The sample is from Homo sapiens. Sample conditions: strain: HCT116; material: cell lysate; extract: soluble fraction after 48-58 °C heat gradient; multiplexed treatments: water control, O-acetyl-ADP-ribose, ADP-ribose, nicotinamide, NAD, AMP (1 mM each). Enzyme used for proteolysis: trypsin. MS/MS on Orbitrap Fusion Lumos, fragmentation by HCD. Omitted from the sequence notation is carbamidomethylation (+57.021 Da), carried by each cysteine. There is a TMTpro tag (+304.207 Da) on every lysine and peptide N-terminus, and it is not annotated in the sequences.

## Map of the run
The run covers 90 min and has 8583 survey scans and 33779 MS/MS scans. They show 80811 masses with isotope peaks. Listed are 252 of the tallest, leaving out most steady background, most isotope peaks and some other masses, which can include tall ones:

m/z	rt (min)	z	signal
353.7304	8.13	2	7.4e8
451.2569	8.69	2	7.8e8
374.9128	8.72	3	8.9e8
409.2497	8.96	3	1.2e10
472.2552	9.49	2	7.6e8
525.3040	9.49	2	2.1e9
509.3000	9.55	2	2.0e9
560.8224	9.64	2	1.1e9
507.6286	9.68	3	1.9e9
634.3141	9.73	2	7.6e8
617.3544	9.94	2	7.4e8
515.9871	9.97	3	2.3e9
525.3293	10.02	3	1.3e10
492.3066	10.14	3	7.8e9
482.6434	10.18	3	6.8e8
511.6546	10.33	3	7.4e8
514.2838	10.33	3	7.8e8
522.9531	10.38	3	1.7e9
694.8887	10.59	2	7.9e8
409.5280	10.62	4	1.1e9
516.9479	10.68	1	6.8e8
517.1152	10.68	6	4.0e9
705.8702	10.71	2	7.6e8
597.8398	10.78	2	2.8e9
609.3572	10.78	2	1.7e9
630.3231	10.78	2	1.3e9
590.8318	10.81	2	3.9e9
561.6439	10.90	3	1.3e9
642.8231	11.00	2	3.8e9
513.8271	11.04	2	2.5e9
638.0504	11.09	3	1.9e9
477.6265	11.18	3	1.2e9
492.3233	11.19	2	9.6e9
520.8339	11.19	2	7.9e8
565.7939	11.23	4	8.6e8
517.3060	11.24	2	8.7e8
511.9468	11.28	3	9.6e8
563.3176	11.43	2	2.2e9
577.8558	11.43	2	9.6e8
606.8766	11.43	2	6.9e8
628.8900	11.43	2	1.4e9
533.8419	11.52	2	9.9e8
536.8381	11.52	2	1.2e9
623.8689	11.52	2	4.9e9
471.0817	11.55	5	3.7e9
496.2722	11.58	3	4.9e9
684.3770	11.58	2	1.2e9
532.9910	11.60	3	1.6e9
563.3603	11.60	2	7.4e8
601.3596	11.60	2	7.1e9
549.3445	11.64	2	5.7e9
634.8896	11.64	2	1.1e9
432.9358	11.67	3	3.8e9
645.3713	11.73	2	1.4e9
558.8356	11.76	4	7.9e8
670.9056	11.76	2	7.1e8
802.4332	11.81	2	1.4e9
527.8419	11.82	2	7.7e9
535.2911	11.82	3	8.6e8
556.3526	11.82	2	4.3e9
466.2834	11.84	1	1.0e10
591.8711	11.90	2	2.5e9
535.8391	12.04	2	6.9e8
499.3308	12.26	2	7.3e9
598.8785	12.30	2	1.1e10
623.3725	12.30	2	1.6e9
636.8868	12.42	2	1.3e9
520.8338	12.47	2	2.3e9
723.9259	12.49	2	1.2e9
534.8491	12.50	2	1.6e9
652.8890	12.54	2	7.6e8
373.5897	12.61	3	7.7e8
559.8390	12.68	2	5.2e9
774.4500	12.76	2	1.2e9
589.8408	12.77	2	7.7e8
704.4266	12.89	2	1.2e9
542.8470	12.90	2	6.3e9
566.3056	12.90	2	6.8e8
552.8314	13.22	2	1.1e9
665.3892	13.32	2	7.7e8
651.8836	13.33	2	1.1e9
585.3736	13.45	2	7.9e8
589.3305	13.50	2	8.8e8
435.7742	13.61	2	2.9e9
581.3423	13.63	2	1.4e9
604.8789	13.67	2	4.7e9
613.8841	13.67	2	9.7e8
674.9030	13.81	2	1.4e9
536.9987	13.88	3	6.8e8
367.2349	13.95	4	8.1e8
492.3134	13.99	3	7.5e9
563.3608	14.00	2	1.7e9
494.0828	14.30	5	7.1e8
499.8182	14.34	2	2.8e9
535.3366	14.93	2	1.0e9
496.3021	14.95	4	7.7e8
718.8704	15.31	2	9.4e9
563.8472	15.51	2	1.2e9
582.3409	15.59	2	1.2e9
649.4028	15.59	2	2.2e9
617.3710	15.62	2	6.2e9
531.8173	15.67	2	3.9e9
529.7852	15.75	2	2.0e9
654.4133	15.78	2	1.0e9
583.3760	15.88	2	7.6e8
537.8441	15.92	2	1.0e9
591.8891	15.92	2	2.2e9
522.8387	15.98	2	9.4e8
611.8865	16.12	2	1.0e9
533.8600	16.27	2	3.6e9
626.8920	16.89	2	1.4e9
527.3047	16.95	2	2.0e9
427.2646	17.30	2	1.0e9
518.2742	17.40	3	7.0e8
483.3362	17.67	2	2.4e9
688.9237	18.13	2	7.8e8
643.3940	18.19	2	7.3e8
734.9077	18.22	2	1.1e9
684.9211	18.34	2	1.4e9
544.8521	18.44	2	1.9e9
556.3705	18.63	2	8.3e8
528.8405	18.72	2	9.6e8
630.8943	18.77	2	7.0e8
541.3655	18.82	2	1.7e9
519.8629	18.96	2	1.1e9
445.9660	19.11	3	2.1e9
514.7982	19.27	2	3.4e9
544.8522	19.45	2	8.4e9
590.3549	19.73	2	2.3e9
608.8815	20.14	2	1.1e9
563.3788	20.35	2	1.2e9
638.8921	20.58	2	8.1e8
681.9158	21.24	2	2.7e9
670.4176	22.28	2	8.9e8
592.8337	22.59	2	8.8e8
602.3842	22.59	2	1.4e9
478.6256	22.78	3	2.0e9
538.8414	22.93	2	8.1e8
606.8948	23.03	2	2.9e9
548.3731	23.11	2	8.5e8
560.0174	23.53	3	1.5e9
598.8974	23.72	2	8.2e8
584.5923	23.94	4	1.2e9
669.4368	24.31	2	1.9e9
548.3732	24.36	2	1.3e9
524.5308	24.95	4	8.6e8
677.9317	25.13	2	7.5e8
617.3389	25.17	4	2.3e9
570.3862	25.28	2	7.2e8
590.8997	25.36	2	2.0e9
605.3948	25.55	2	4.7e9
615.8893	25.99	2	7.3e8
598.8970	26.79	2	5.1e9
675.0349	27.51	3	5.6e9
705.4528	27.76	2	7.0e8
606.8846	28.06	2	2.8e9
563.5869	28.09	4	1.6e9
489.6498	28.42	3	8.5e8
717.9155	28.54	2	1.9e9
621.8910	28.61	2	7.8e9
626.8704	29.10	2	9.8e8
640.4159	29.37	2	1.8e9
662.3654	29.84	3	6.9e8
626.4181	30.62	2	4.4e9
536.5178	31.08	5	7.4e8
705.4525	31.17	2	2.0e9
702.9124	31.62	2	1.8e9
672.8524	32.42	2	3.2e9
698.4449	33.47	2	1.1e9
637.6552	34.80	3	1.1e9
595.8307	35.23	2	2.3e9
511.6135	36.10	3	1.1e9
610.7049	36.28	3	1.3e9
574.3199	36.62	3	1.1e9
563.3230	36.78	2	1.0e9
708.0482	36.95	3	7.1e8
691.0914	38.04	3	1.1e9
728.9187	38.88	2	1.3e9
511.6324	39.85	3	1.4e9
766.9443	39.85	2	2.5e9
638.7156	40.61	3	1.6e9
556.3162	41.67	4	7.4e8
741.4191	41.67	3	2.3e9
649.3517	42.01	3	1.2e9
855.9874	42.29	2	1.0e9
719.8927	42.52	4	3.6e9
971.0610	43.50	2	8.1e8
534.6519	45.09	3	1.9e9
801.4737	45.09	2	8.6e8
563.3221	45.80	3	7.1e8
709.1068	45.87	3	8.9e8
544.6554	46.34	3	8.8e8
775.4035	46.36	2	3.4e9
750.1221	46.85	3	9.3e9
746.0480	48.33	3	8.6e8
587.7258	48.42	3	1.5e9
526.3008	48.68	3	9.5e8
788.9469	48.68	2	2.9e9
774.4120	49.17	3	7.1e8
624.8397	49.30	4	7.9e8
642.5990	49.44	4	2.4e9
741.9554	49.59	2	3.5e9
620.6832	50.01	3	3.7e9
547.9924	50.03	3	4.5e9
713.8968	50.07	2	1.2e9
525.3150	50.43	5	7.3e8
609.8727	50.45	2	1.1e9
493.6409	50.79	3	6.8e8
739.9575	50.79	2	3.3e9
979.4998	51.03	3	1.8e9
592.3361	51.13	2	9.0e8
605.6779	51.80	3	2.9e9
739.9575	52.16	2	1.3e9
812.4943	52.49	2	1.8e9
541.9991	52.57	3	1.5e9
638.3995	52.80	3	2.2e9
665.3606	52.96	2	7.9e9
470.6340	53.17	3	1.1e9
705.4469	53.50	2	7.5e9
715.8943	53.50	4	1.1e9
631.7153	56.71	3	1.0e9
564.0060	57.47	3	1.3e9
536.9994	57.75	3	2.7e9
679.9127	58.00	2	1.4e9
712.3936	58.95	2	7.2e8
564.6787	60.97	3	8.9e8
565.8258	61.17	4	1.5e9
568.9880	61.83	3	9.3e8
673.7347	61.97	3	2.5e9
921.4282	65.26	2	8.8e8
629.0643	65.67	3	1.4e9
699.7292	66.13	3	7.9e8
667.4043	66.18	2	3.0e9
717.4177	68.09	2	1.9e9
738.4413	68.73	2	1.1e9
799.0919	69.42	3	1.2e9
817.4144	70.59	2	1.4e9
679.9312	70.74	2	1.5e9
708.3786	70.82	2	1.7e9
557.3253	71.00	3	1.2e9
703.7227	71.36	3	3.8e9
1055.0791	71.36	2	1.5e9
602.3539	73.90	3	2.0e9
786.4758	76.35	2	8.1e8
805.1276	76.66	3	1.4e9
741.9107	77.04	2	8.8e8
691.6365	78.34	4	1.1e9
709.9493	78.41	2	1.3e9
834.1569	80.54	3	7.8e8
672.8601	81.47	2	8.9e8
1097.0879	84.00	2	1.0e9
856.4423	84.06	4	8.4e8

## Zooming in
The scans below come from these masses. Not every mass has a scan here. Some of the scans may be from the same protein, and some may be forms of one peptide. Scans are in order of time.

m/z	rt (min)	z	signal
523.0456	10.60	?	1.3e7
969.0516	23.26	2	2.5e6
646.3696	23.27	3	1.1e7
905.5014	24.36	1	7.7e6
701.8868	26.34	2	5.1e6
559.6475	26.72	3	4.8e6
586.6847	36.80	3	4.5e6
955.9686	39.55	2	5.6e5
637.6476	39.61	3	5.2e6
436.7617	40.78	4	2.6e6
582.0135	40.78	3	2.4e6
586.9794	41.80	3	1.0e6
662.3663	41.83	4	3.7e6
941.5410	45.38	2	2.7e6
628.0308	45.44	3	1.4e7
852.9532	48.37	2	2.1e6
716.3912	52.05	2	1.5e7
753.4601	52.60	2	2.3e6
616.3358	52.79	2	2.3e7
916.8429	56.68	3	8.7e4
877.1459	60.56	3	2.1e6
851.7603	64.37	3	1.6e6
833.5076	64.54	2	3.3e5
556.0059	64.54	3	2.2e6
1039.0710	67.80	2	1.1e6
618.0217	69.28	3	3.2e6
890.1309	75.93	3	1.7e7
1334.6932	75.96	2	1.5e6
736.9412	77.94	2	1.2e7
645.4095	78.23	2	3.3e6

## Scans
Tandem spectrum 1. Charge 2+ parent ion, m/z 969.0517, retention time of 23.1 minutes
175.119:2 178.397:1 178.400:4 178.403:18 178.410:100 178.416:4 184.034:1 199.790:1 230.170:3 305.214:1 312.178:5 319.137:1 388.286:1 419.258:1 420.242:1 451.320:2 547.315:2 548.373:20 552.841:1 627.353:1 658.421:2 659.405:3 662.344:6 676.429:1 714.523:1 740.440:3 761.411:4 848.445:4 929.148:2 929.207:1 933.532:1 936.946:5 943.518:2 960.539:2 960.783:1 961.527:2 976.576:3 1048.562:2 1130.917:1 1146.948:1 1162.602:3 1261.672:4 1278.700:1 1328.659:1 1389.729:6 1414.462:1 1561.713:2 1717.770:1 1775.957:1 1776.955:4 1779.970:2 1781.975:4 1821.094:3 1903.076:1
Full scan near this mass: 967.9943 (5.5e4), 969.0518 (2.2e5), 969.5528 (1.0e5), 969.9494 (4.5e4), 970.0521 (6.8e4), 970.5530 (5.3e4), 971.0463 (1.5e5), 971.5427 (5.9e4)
Candidates:
#1 NQDVSISNVQPK	0.99
Protein: RNA-binding protein 33 (RBM33, Q96EV2)
Annotated peaks:
cleaved tag	305.214
b1	419.258
y1	451.320
b2	547.315
y2	548.373
y3-H2O	658.421
y3-NH3	659.405
b3	662.344
y3	676.429
b4	761.411
b5	848.445
a6	933.532
b6-H2O	943.518
prec-NH3^2	960.539
b6	961.527
y6	976.576
b7	1048.562
b8	1162.602
b9	1261.672
b10	1389.729

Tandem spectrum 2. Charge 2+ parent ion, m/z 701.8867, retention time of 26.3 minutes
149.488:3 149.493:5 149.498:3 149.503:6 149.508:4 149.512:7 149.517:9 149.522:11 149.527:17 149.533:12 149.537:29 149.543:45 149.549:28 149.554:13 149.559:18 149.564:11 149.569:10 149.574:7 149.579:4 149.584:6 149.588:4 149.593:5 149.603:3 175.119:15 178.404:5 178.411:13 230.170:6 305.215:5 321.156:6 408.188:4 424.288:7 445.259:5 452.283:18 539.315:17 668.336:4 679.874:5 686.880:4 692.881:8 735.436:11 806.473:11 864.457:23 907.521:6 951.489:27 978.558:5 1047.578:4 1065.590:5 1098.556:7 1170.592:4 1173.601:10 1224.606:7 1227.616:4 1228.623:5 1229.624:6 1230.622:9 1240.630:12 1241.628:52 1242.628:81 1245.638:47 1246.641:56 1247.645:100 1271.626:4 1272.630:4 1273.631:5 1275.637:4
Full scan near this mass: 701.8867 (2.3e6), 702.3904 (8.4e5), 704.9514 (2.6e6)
Candidates:
#1 FSPVATASYR	0.99
Protein: DNA-directed RNA polymerases I and III subunit RPAC1 (POLR1C, O15160)
Annotated peaks:
y1	175.119
cleaved tag	305.215
y2-NH3	321.156
y3-NH3	408.188
a1	424.288
b1	452.283
b2	539.315
y6	668.336
prec-H2O^2	692.881
b4	735.436
b5	806.473
y8	864.457
b6	907.521
y9	951.489
b7	978.558
b8-H2O	1047.578
b8	1065.590

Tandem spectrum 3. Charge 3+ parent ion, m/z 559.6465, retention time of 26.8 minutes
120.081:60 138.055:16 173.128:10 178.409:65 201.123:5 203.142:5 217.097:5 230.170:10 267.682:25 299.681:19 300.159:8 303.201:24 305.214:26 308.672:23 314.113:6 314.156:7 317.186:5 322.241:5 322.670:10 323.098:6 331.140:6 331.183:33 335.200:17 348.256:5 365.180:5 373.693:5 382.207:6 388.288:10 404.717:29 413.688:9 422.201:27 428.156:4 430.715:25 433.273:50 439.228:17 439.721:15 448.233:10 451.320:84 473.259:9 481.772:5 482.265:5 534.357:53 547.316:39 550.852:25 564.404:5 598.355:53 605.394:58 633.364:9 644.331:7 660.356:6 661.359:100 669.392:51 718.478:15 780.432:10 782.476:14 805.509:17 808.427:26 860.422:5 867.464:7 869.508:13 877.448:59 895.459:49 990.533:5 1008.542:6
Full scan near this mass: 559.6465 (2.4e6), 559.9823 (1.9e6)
Candidates:
#1 QNNFSLAM[+15.9949]K	0.99
Protein: DNA-dependent protein kinase catalytic subunit (PRKDC, P78527)
Annotated peaks:
immonium F	120.081
int SL-CO	173.128
int SL	201.123
y2-CH4SO^2	267.682
y2^2	299.681
y3-CH4SO^2	303.201
cleaved tag	305.214
y3^2	335.200
b1	433.273
y1	451.320
y2-CH4SO	534.357
b2	547.316
y2	598.355
y3-CH4SO	605.394
a3	633.364
b3-NH3	644.331
b3	661.359
y3	669.392
y4-CH4SO	718.478
a4	780.432
y4	782.476
y5-CH4SO	805.509
b4	808.427
a5	867.464
y5	869.508
b5-H2O	877.448
b5	895.459
b6-H2O	990.533
b6	1008.542

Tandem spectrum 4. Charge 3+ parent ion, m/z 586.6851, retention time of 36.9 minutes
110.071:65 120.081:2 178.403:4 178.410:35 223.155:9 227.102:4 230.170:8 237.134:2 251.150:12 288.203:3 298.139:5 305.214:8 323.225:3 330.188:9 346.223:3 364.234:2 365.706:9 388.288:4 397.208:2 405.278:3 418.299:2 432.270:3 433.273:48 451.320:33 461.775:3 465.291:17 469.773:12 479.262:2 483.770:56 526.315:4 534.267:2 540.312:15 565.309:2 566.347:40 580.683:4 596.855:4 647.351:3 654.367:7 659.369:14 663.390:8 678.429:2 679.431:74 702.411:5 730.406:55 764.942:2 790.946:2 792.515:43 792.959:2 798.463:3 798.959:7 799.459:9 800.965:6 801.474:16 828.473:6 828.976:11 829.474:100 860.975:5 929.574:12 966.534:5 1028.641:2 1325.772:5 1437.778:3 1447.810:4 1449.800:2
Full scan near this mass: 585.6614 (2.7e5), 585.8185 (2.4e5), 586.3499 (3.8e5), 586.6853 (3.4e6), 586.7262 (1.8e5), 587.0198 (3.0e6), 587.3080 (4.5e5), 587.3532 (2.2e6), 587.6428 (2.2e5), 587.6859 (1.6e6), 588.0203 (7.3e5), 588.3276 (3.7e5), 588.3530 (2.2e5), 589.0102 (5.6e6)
Candidates:
#1 QPEAVHLLDK	0.99
Protein: Nuclear pore complex protein Nup205 (NUP205, Q92621)
Annotated peaks:
immonium H	110.071
int HL-CO	223.155
int PE	227.102
int VH	237.134
int HL	251.150
int PEA	298.139
cleaved tag	305.214
int HLL	364.234
int PEAV	397.208
a1	405.278
b1	433.273
y1	451.320
y5^2	465.291
int HLLD	479.262
b6^2	483.770
int PEAVH	534.267
b7^2	540.312
y2	566.347
prec-H2O^3	580.683
b8^2	596.855
int PEAVHL	647.351
b9^2	654.367
b3	659.369
y9^2	663.390
y3	679.431
a4	702.411
b4	730.406
y4	792.515
a5	801.474
b5	829.474
y5	929.574
b6	966.534
y6	1028.641
y9	1325.772

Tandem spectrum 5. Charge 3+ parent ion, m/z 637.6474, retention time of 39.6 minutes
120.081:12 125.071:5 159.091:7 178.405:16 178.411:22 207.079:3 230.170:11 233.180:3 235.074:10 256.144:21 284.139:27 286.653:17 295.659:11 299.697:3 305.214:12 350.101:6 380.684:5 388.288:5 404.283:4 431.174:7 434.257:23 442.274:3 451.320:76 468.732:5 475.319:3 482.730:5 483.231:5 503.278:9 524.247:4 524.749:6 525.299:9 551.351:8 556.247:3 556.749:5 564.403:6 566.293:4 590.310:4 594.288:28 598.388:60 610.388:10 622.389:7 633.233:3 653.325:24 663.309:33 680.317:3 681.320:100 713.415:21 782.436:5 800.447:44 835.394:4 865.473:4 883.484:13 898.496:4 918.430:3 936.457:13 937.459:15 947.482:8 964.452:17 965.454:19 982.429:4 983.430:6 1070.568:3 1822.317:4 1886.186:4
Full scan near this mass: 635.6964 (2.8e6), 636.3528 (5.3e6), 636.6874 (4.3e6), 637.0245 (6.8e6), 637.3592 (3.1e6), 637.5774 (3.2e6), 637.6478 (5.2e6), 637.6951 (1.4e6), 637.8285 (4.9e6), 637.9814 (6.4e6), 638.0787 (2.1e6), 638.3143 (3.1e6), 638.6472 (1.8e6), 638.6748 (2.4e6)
Candidates:
#1 ECSPWM[+15.9949]SDFK	0.99
Protein: DNA-dependent protein kinase catalytic subunit (PRKDC, P78527)
Annotated peaks:
immonium F	120.081
immonium W	159.091
int M[+15.9949]S-CO	207.079
int M[+15.9949]S	235.074
int PW-CO	256.144
int PW	284.139
y2^2	299.697
cleaved tag	305.214
int M[+15.9949]SD	350.101
int PWM[+15.9949]	431.174
b1	434.257
y1	451.320
a2	566.293
b2	594.288
y2	598.388
int PWM[+15.9949]SD	633.233
a3	653.325
b3-H2O	663.309
b3	681.320
y3	713.415
y4-H2O	782.436
y4	800.447
y5-CH4SO	883.484
a5	936.457
a5 M+1	937.459
y5	947.482
b5	964.452
b5 M+1	965.454

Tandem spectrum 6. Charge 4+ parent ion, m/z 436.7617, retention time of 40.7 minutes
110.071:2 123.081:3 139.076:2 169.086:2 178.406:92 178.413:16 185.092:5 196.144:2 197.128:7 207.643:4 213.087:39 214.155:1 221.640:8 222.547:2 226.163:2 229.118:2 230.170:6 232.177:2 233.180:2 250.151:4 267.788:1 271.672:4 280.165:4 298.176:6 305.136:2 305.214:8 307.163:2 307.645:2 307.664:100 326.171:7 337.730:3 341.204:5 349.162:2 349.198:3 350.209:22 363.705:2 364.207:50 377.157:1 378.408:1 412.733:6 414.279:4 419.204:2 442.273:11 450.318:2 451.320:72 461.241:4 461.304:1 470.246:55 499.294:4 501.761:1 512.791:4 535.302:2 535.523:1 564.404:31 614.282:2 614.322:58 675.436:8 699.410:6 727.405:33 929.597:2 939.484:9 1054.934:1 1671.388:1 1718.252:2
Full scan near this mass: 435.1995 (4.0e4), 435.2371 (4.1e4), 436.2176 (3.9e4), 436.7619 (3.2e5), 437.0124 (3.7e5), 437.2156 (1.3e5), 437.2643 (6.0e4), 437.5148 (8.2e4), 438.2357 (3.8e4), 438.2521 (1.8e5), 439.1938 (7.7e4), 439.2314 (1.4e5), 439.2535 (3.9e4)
Candidates:
#1 HGDLPDIQIK	0.99
Protein: DNA-dependent protein kinase catalytic subunit (PRKDC, P78527)
Annotated peaks:
immonium H	110.071
int PD-CO	185.092
int PD	213.087
b1^2	221.640
y1^2	226.163
int DL	229.118
b2^2	250.151
cleaved tag	305.214
b3^2	307.664
int DLP	326.171
b4^2	364.207
b5^2	412.733
a1	414.279
b1	442.273
y1	451.320
b6-H2O^2	461.241
b6^2	470.246
b2	499.294
y2	564.404
b3	614.322
y3-NH3	675.436
a4	699.410
b4	727.405
b6	939.484

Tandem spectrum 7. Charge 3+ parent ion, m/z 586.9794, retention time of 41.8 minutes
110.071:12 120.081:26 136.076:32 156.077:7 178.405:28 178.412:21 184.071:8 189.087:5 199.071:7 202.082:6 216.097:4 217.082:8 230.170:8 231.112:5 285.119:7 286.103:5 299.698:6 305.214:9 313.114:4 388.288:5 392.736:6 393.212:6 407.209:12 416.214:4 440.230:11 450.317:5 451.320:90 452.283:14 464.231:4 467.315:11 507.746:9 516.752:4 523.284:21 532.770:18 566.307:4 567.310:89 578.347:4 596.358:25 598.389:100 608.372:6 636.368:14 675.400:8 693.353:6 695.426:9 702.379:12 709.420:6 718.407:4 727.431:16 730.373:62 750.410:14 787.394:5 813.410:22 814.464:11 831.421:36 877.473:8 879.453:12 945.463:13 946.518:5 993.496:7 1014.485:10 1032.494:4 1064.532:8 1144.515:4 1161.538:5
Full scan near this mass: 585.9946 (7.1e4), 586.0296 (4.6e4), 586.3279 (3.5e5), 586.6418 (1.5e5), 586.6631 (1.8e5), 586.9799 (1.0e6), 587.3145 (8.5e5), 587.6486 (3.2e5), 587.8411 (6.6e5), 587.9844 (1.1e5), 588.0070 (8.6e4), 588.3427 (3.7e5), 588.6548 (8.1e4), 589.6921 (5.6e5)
Candidates:
#1 FDYTNSEFK	0.99
Protein: Cytochrome P450 2U1 (CYP2U1, Q7Z449)
Annotated peaks:
immonium F	120.081
immonium Y	136.076
int NS-H2O	184.071
int SE-CO	189.087
int SE-H2O	199.071
int NS	202.082
int TN	216.097
int SE	217.082
y2^2	299.698
cleaved tag	305.214
y1	451.320
b1	452.283
b2	567.310
y2	598.389
a3	702.379
y3-H2O	709.420
y3	727.431
b3	730.373
b4-H2O	813.410
y4	814.464
b4	831.421
b5	945.463
b6-H2O	1014.485
b6	1032.494
b7-NH3	1144.515
b7	1161.538

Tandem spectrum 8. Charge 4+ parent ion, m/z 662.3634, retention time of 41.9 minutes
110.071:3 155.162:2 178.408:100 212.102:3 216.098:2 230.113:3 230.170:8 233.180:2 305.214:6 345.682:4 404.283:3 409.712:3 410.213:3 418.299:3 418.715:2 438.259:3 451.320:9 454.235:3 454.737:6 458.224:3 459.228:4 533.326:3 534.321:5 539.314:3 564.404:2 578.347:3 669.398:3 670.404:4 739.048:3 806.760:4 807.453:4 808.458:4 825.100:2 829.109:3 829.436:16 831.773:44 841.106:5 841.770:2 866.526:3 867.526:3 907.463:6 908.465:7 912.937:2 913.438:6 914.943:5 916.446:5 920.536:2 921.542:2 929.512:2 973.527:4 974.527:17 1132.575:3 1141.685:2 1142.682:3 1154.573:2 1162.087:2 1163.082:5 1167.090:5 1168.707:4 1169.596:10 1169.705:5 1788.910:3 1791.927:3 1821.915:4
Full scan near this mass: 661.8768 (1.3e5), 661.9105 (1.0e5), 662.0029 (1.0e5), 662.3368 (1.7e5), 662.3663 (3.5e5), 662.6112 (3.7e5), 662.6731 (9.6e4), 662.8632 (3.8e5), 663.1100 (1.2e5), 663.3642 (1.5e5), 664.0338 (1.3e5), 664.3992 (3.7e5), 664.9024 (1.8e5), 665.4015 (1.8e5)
Candidates: no reliable match

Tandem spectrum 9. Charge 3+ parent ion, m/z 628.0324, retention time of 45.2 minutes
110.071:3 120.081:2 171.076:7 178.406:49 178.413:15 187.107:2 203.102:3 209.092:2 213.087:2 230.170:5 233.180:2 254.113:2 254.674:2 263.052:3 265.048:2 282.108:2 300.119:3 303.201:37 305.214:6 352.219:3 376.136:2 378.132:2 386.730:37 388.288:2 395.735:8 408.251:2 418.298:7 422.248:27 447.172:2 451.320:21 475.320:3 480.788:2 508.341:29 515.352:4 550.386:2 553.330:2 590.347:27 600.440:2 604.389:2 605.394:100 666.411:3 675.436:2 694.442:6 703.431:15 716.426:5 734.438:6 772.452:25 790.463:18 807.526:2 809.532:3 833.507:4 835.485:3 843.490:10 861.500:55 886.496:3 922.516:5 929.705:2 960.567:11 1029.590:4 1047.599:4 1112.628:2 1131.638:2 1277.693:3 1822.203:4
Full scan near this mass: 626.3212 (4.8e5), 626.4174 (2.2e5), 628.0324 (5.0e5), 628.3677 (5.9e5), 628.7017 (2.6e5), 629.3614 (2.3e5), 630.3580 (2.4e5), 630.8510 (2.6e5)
Candidates:
#1 LGDISAVSTEPGK	0.99
Protein: Pleckstrin homology domain-containing family M member 2 (PLEKHM2, Q8IWE5)
Annotated peaks:
int VS	187.107
y2^2	254.674
y3^2	303.201
cleaved tag	305.214
b1	418.298
y1	451.320
b2	475.320
y2	508.341
b3	590.347
y3	605.394
a4	675.436
b4	703.431
y4-H2O	716.426
y4	734.438
b5-H2O	772.452
b5	790.463
a6	833.507
y5	835.485
b6-H2O	843.490
b6	861.500
y6	922.516
b7	960.567
b8-H2O	1029.590
b8	1047.599
b10	1277.693

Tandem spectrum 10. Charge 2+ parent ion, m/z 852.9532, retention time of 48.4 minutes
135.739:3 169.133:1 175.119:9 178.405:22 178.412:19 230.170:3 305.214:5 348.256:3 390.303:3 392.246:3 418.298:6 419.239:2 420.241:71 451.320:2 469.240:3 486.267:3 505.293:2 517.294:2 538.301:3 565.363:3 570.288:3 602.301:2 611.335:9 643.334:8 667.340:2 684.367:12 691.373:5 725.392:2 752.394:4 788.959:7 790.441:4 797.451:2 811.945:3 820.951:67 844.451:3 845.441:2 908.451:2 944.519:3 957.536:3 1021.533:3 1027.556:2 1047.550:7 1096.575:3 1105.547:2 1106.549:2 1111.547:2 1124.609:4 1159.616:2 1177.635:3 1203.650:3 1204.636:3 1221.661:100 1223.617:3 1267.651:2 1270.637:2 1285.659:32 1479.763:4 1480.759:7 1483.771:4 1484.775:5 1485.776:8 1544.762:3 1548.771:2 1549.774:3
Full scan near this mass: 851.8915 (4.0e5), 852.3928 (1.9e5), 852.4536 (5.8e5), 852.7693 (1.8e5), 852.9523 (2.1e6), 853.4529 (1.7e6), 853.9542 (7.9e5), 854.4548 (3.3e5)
Candidates:
#1 DPPM[+15.9949]FIPTPVDR	0.99
Protein: Nuclear pore complex protein Nup205 (NUP205, Q92621)
Annotated peaks:
y1	175.119
cleaved tag	305.214
a1	392.246
b1	420.241
y4-NH3	469.240
y4	486.267
b2	517.294
y5-NH3	570.288
int PPM[+15.9949]FI	602.301
y11-CH4SO^2	611.335
y11^2	643.334
y6-NH3	667.340
y6	684.367
y7	797.451
prec-CH4SO^2	820.951
b5-CH4SO	844.451
b5	908.451
y8	944.519
b6-CH4SO	957.536
b6	1021.533
y9-CH4SO	1027.556
y10-CH4SO	1124.609
y11-CH4SO	1221.661
y11-H2O	1267.651
y11	1285.659

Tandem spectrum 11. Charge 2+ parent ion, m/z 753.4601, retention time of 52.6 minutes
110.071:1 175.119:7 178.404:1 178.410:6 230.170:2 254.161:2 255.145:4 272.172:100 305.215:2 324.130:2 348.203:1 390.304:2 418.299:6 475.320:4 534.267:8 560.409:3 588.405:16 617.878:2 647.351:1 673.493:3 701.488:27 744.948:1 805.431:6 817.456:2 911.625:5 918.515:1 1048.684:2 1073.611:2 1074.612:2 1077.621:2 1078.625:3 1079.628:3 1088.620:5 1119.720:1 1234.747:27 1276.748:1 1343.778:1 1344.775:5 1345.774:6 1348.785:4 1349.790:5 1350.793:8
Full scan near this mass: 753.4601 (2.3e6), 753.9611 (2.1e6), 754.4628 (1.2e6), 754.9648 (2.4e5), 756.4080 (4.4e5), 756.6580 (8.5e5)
Candidates:
#1 LGLIPIHADPR	0.99
Protein: DNA-directed RNA polymerases I and III subunit RPAC1 (POLR1C, O15160)
Annotated peaks:
immonium H	110.071
y1	175.119
y2-H2O	254.161
y2-NH3	255.145
y2	272.172
cleaved tag	305.215
int HAD	324.130
int PIH	348.203
a1	390.304
b1	418.299
b2	475.320
int PIHAD	534.267
a3	560.409
b3	588.405
b9^2	617.878
a4	673.493
b4	701.488
prec-NH3^2	744.948
y7	805.431
b6	911.625
y8	918.515
b7	1048.684
y10	1088.620
b8	1119.720
b9	1234.747

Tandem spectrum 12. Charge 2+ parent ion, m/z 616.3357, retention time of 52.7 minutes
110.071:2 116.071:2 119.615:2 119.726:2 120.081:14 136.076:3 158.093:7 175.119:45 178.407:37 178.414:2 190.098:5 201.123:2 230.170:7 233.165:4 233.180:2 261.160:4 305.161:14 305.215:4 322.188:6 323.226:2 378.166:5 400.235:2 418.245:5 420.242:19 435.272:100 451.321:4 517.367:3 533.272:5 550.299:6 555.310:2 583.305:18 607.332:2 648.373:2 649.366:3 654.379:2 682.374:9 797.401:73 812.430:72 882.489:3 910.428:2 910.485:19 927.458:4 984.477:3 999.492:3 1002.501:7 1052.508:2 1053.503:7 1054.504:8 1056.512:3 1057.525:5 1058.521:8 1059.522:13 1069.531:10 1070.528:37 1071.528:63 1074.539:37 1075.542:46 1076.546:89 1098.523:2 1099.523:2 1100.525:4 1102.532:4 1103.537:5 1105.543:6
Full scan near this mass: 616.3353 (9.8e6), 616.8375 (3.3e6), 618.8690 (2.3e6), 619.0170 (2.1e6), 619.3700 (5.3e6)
Candidates:
#1 DYVDLFR	0.99
Protein: DNA-dependent protein kinase catalytic subunit (PRKDC, P78527)
Annotated peaks:
immonium F	120.081
immonium Y	136.076
y1-NH3	158.093
y1	175.119
int LF-CO	233.165
int LF	261.160
y2-NH3	305.161
cleaved tag	305.215
y2	322.188
int YVD	378.166
y3-NH3	418.245
b1	420.242
y3	435.272
y4-NH3	533.272
y4	550.299
a2	555.310
b2	583.305
prec-H2O^2	607.332
y5	649.366
a3	654.379
b3	682.374
b4	797.401
y6	812.430
a5	882.489
b5	910.485

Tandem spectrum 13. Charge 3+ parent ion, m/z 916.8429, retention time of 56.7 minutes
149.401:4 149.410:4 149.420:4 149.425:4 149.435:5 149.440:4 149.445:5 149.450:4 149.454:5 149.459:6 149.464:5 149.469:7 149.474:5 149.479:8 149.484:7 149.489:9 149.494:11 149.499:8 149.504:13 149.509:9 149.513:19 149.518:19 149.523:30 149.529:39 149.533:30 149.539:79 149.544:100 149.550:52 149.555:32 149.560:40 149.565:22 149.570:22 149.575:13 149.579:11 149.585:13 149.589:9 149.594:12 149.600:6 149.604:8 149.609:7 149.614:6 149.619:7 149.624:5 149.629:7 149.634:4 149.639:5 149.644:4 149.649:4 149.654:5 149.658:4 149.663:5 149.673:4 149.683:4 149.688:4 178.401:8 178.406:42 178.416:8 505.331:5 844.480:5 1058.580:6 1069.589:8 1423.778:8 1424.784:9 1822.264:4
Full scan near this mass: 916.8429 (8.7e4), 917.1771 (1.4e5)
Candidates:
#1 LSPGPSSQPGLPGSLPQPPQPLHR	0.60
#2 anything else	0.40
Protein: Protein capicua homolog (CIC, Q96RK0), if the peptide is right
Annotated peaks:
b2	505.331
y7	844.480
b8	1058.580
y9	1069.589
y13	1423.778
y13 M+1	1424.784

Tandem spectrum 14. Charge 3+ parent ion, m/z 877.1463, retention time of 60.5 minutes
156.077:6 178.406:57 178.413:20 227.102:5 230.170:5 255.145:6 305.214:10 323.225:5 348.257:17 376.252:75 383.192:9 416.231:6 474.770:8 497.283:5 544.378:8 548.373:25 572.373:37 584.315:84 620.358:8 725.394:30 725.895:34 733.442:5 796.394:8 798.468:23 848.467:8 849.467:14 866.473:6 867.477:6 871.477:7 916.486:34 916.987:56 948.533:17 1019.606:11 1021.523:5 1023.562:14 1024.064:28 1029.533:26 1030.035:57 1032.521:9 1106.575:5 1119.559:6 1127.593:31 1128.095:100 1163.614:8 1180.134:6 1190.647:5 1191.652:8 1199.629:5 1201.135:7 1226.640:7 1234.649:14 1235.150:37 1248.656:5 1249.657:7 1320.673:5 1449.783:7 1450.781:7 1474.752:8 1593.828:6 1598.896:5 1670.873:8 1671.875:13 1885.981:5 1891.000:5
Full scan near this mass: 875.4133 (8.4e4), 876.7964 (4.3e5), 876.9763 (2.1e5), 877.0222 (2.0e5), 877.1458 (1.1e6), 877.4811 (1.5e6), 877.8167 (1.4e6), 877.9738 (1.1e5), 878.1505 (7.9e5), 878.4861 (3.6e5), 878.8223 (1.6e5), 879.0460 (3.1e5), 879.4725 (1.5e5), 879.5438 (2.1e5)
Candidates:
#1 APVPEPGLDLSLSPRPDSPQPR	0.90
Protein: Protein phosphatase 1 regulatory subunit 35 (PPP1R35, Q8TAP8)
Annotated peaks:
y2-NH3	255.145
cleaved tag	305.214
a1	348.257
b1	376.252
int PGLD	383.192
y4	497.283
a3	544.378
b3	572.373
y5	584.315
y13^2	725.394
y13^2 M+1	725.895
y7	796.394
b5	798.468
prec-NH3^3	871.477
y17^2	916.486
y17^2 M+1	916.987
b17^2	1023.562
b17^2 M+1	1024.064
y19^2	1029.533
y19^2 M+1	1030.035
y9-NH3	1032.521
y10-NH3	1119.559
y21^2	1127.593
y11	1249.657
y13	1449.783
y13 M+1	1450.781

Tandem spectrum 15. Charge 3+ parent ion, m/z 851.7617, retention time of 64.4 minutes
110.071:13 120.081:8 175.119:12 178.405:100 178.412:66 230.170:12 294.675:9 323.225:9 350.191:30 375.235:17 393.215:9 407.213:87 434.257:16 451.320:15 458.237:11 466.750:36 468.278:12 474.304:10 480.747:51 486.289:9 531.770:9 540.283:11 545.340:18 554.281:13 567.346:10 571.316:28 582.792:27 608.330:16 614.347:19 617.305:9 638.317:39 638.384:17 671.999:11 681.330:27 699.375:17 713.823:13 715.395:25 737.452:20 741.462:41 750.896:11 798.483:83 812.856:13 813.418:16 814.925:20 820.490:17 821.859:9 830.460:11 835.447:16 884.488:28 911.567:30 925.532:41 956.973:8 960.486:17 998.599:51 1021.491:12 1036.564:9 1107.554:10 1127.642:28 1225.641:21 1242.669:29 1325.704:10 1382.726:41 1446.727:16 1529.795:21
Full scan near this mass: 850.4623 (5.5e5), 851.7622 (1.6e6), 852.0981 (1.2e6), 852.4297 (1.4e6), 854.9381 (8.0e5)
Candidates:
#1 EHQNFFGM[+15.9949]DESLGPVAVSLR	0.99
Protein: Signal-induced proliferation-associated protein 1 (SIPA1, Q96FS4)
Annotated peaks:
immonium H	110.071
immonium F	120.081
y1	175.119
b3^2	350.191
y3	375.235
b4^2	407.213
b1	434.257
y4	474.304
b5^2	480.747
y5	545.340
b6^2	554.281
int PVAVSL	567.346
b2	571.316
b7^2	582.792
b3	699.375
b9^2	713.823
y7	741.462
y8	798.483
b11-H2O^2	812.856
b4	813.418
b11^2	821.859
y9	911.567
b5	960.486
y10	998.599
b6	1107.554
y11	1127.642
y12-NH3	1225.641
y12	1242.669
y13-CH4SO	1325.704
y14-CH4SO	1382.726
y14	1446.727
y15-CH4SO	1529.795

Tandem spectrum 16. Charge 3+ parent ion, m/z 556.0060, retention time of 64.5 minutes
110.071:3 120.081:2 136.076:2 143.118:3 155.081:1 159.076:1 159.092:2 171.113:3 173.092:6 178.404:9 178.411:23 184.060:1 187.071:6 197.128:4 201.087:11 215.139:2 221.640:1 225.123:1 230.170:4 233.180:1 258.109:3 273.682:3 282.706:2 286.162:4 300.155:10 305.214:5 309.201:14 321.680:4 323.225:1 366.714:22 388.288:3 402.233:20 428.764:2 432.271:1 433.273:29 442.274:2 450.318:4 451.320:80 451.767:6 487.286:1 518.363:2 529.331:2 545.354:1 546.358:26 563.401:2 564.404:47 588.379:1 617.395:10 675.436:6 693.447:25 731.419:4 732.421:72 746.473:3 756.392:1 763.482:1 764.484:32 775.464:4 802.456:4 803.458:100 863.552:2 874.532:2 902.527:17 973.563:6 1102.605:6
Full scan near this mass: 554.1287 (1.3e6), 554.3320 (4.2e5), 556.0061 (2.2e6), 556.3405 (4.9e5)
Candidates:
#1 QLADAVAELK	0.99
Protein: Tax1-binding protein 1 (TAX1BP1, Q86VP1)
Annotated peaks:
int AV-CO	143.118
int AD-CO	159.076
int AV	171.113
int AE-CO	173.092
int AD	187.071
int AE	201.087
int ADA	258.109
y2^2	282.706
int LAD	300.155
cleaved tag	305.214
b1	433.273
y1	451.320
a2	518.363
b2-NH3	529.331
b2	546.358
y2	564.404
b3	617.395
y3-H2O	675.436
y3	693.447
b4	732.421
y4-H2O	746.473
y4	764.484
a5	775.464
b5	803.458
y5	863.552
a6	874.532
b6	902.527
b7	973.563
b8	1102.605

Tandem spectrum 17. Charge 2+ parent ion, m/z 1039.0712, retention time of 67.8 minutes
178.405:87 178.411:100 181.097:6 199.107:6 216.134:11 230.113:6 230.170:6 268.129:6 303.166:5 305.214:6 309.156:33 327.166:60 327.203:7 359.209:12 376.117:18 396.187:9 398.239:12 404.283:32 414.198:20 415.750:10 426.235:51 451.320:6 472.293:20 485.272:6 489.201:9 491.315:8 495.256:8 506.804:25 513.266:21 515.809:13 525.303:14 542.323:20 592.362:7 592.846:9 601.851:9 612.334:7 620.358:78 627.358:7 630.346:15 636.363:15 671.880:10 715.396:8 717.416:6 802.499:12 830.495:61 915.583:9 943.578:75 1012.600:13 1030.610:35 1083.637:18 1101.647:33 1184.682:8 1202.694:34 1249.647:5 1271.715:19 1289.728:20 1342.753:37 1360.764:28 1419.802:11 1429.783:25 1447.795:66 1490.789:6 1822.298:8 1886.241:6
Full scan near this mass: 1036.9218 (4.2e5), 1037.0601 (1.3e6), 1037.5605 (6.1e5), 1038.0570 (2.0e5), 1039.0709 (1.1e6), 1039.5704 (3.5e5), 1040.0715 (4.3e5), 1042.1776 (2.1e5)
Candidates:
#1 VSEPLLSATSASPTQVVS	0.99
Protein: Myocardin-related transcription factor A (MRTFA, Q969V6)
Annotated peaks:
int PT-H2O	181.097
int PT	199.107
int TQ	230.113
cleaved tag	305.214
int PTQ-H2O	309.156
int PTQ	327.166
int QVV	327.203
b1	404.283
int SPTQ	414.198
int PTQV	426.235
b2	491.315
int PTQVV	525.303
a3	592.362
y6-H2O	612.334
b3	620.358
y6	630.346
b4	717.416
a5	802.499
b5	830.495
a6	915.583
b6	943.578
b7-H2O	1012.600
b7	1030.610
b8-H2O	1083.637
b8	1101.647
b9-H2O	1184.682
b9	1202.694
b10-H2O	1271.715
b10	1289.728
b11-H2O	1342.753
b11	1360.764
a12	1419.802
b12-H2O	1429.783
b12	1447.795

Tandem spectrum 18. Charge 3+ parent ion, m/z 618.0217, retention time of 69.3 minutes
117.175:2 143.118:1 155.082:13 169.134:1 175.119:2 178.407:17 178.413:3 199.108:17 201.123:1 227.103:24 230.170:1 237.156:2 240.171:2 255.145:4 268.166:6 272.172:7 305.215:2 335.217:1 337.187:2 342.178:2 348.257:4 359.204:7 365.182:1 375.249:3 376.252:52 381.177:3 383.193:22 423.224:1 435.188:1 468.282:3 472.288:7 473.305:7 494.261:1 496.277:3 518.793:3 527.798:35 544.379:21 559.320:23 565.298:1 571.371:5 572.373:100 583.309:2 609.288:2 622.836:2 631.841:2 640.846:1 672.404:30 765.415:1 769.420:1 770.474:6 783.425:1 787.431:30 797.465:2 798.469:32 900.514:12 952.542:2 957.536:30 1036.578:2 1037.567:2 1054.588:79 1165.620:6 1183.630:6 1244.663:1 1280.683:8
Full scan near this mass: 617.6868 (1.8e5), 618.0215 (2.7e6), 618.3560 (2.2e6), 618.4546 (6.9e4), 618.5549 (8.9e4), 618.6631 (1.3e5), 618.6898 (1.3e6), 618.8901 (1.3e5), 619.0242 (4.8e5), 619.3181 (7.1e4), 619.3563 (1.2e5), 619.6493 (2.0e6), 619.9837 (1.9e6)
Compared with scan 14, the neutral mass is about 777.37 Da lighter. The peaks in common include that scan's b1, b3 and b5. Shifted by that mass, divided by the ion's charge: that scan's y11 to 472.288 (y4 here), y13 to 672.404 (y6 here), y17^2 to 527.798 (y10^2 here), y19^2 to 640.846 (y12^2 here).
Candidates:
#1 APVPEPGLDLSLSPR	0.99
Protein: Protein phosphatase 1 regulatory subunit 35 (PPP1R35, Q8TAP8)
Annotated peaks:
int PG	155.082
y1	175.119
int PE-CO	199.108
int LS	201.123
int PE	227.103
y2-NH3	255.145
int PGL	268.166
y2	272.172
cleaved tag	305.215
y3-NH3	342.178
a1	348.257
y3	359.204
b1	376.252
int PEPG	381.177
int PGLD	383.193
int PVPE	423.224
y4	472.288
b2	473.305
int PEPGL	494.261
int PGLDL	496.277
y10-H2O^2	518.793
y10^2	527.798
a3	544.379
y5	559.320
b3	572.373
y11-H2O^2	583.309
int PEPGLD	609.288
y12-H2O^2	631.841
y12^2	640.846
y6	672.404
y7-H2O	769.420
a5	770.474
y7	787.431
b5	798.469
y8	900.514
b7	952.542
y9	957.536
y10-H2O	1036.578
y10-NH3	1037.567
y10	1054.588
y11-H2O	1165.620
y11	1183.630
y12	1280.683

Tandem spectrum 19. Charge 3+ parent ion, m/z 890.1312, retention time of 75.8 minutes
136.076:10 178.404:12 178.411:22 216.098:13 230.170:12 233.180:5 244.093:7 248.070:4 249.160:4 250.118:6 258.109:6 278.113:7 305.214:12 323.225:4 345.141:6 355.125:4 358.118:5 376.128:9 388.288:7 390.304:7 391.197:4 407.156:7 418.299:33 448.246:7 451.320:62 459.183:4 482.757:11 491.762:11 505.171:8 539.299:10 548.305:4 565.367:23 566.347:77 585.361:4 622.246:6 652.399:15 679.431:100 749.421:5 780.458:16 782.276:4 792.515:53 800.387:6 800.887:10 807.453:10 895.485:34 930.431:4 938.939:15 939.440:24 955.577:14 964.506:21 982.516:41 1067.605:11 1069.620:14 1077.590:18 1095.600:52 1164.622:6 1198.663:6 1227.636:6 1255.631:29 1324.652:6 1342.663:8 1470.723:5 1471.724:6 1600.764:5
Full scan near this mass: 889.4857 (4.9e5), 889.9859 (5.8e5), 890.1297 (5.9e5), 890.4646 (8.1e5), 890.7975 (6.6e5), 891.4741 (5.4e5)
Candidates:
#1 IFSQDSLCSQENYIIDK	0.99
Protein: R3H domain-containing protein 1 (R3HDM1, Q15032)
Annotated peaks:
immonium Y	136.076
int SQ	216.098
int QD	244.093
int CS	248.070
int NY-CO	250.118
int QE	258.109
int NY	278.113
cleaved tag	305.214
int SQE	345.141
int CSQ-H2O	358.118
int CSQ	376.128
a1	390.304
int NYI	391.197
int ENY	407.156
b1	418.299
y1	451.320
int SQEN	459.183
int CSQE	505.171
b2	565.367
y2	566.347
b3	652.399
y3	679.431
b4	780.458
y4	792.515
b5	895.485
y5	955.577
b6-H2O	964.506
b6	982.516
a7	1067.605
y6	1069.620
b7-H2O	1077.590
b7	1095.600
y7	1198.663
a8	1227.636
b8	1255.631
b9-H2O	1324.652
b9	1342.663
b10	1470.723
b10 M+1	1471.724

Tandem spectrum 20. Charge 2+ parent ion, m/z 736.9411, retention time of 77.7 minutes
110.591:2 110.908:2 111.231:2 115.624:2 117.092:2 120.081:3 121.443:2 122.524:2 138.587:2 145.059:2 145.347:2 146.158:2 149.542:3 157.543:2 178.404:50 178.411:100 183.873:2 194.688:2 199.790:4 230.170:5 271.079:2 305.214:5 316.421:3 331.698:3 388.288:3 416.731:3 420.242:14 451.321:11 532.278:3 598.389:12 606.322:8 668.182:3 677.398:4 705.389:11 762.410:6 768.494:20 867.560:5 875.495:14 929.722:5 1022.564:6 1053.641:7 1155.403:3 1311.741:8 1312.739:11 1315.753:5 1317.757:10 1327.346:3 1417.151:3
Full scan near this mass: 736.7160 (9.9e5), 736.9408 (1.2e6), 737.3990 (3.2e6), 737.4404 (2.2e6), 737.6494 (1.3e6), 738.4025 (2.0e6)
Candidates:
#1 DWVGIFK	0.99
Protein: Tax1-binding protein 1 (TAX1BP1, Q86VP1)
Annotated peaks:
immonium F	120.081
cleaved tag	305.214
b1	420.242
y1	451.321
y2	598.389
b2	606.322
a3	677.398
b3	705.389
b4	762.410
y4	768.494
y5	867.560
b5	875.495
b6	1022.564
y6	1053.641

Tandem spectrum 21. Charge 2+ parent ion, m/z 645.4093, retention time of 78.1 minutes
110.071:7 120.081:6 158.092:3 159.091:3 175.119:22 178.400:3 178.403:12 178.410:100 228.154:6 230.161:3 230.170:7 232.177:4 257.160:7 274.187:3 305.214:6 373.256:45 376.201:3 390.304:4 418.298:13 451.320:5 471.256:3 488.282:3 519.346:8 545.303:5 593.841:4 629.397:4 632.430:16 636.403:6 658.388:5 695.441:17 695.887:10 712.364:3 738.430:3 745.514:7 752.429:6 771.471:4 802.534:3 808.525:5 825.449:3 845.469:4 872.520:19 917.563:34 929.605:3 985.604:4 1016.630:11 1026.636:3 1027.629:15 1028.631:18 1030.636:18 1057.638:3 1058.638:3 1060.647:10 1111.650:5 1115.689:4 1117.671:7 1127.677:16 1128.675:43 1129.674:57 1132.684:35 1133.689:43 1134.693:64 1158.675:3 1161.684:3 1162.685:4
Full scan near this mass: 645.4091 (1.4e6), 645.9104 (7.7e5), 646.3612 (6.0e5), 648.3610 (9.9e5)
Candidates:
#1 LTLLGDVVR	0.99
Protein: Signal-induced proliferation-associated protein 1 (SIPA1, Q96FS4)
Annotated peaks:
y1-NH3	158.092
y1	175.119
y2-NH3	257.160
y2	274.187
cleaved tag	305.214
y3	373.256
a1	390.304
b1	418.298
y4-NH3	471.256
y4	488.282
b2	519.346
y5	545.303
b3	632.430
prec-H2O^2	636.403
y6	658.388
b4	745.514
y7	771.471
b5	802.534
y8	872.520
b6	917.563
b7	1016.630
b8	1115.689

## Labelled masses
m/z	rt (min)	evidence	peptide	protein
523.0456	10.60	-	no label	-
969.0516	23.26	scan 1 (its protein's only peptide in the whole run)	NQDVSISNVQPK	RBM33 (rests on one peptide)
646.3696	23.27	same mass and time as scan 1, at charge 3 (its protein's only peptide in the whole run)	NQDVSISNVQPK	RBM33 (rests on one peptide)
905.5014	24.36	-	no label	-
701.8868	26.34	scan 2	FSPVATASYR	POLR1C
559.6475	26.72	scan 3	QNNFSLAM[+15.9949]K	PRKDC
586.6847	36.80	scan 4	QPEAVHLLDK	NUP205
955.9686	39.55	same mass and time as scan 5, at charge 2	ECSPWM[+15.9949]SDFK	PRKDC
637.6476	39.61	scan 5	ECSPWM[+15.9949]SDFK	PRKDC
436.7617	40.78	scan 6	HGDLPDIQIK	PRKDC
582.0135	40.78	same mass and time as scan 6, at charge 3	HGDLPDIQIK	PRKDC
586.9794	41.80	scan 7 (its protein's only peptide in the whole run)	FDYTNSEFK	CYP2U1 (rests on one peptide)
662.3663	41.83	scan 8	no label	-
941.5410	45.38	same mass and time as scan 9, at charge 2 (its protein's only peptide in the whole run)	LGDISAVSTEPGK	PLEKHM2 (rests on one peptide)
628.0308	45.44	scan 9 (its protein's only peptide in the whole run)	LGDISAVSTEPGK	PLEKHM2 (rests on one peptide)
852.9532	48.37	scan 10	DPPM[+15.9949]FIPTPVDR	NUP205
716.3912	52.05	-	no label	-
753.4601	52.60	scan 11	LGLIPIHADPR	POLR1C
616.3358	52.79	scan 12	DYVDLFR	PRKDC
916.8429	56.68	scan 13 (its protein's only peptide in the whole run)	LSPGPSSQPGLPGSLPQPPQPLHR (uncertain)	CIC, if the peptide is right (rests on one peptide)
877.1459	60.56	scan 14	APVPEPGLDLSLSPRPDSPQPR	PPP1R35
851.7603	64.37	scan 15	EHQNFFGM[+15.9949]DESLGPVAVSLR	SIPA1
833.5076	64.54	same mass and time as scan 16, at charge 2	QLADAVAELK	TAX1BP1
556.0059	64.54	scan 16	QLADAVAELK	TAX1BP1
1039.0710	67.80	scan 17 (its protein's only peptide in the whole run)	VSEPLLSATSASPTQVVS	MRTFA (rests on one peptide)
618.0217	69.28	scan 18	APVPEPGLDLSLSPR	PPP1R35
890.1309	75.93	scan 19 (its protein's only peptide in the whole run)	IFSQDSLCSQENYIIDK	R3HDM1 (rests on one peptide)
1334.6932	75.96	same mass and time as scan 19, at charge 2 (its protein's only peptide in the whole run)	IFSQDSLCSQENYIIDK	R3HDM1 (rests on one peptide)
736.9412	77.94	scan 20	DWVGIFK	TAX1BP1
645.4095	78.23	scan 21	LTLLGDVVR	SIPA1

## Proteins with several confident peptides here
- Scans 2 and 11: 2 peptides of DNA-directed RNA polymerases I and III subunit RPAC1 (POLR1C, O15160). These scans cover residues 110-120 and 225-234 of its 346 residues.
- Scans 3, 5, 6 and 12: 4 peptides of DNA-dependent protein kinase catalytic subunit (PRKDC, P78527). These scans cover residues 526-532, 2777-2786, 3249-3257 and 3682-3691 of its 4128 residues.
- Scans 4 and 10: 2 peptides of Nuclear pore complex protein Nup205 (NUP205, Q92621). These scans cover residues 32-41 and 1604-1615 of its 2012 residues.
- Scans 14 and 18: 2 peptides of Protein phosphatase 1 regulatory subunit 35 (PPP1R35, Q8TAP8). These scans cover residues 35-56 of its 253 residues.
- Scans 15 and 21: 2 peptides of Signal-induced proliferation-associated protein 1 (SIPA1, Q96FS4). These scans cover residues 227-246 and 364-372 of its 1042 residues.
- Scans 16 and 20: 2 peptides of Tax1-binding protein 1 (TAX1BP1, Q86VP1). These scans cover residues 48-54 and 404-413 of its 789 residues.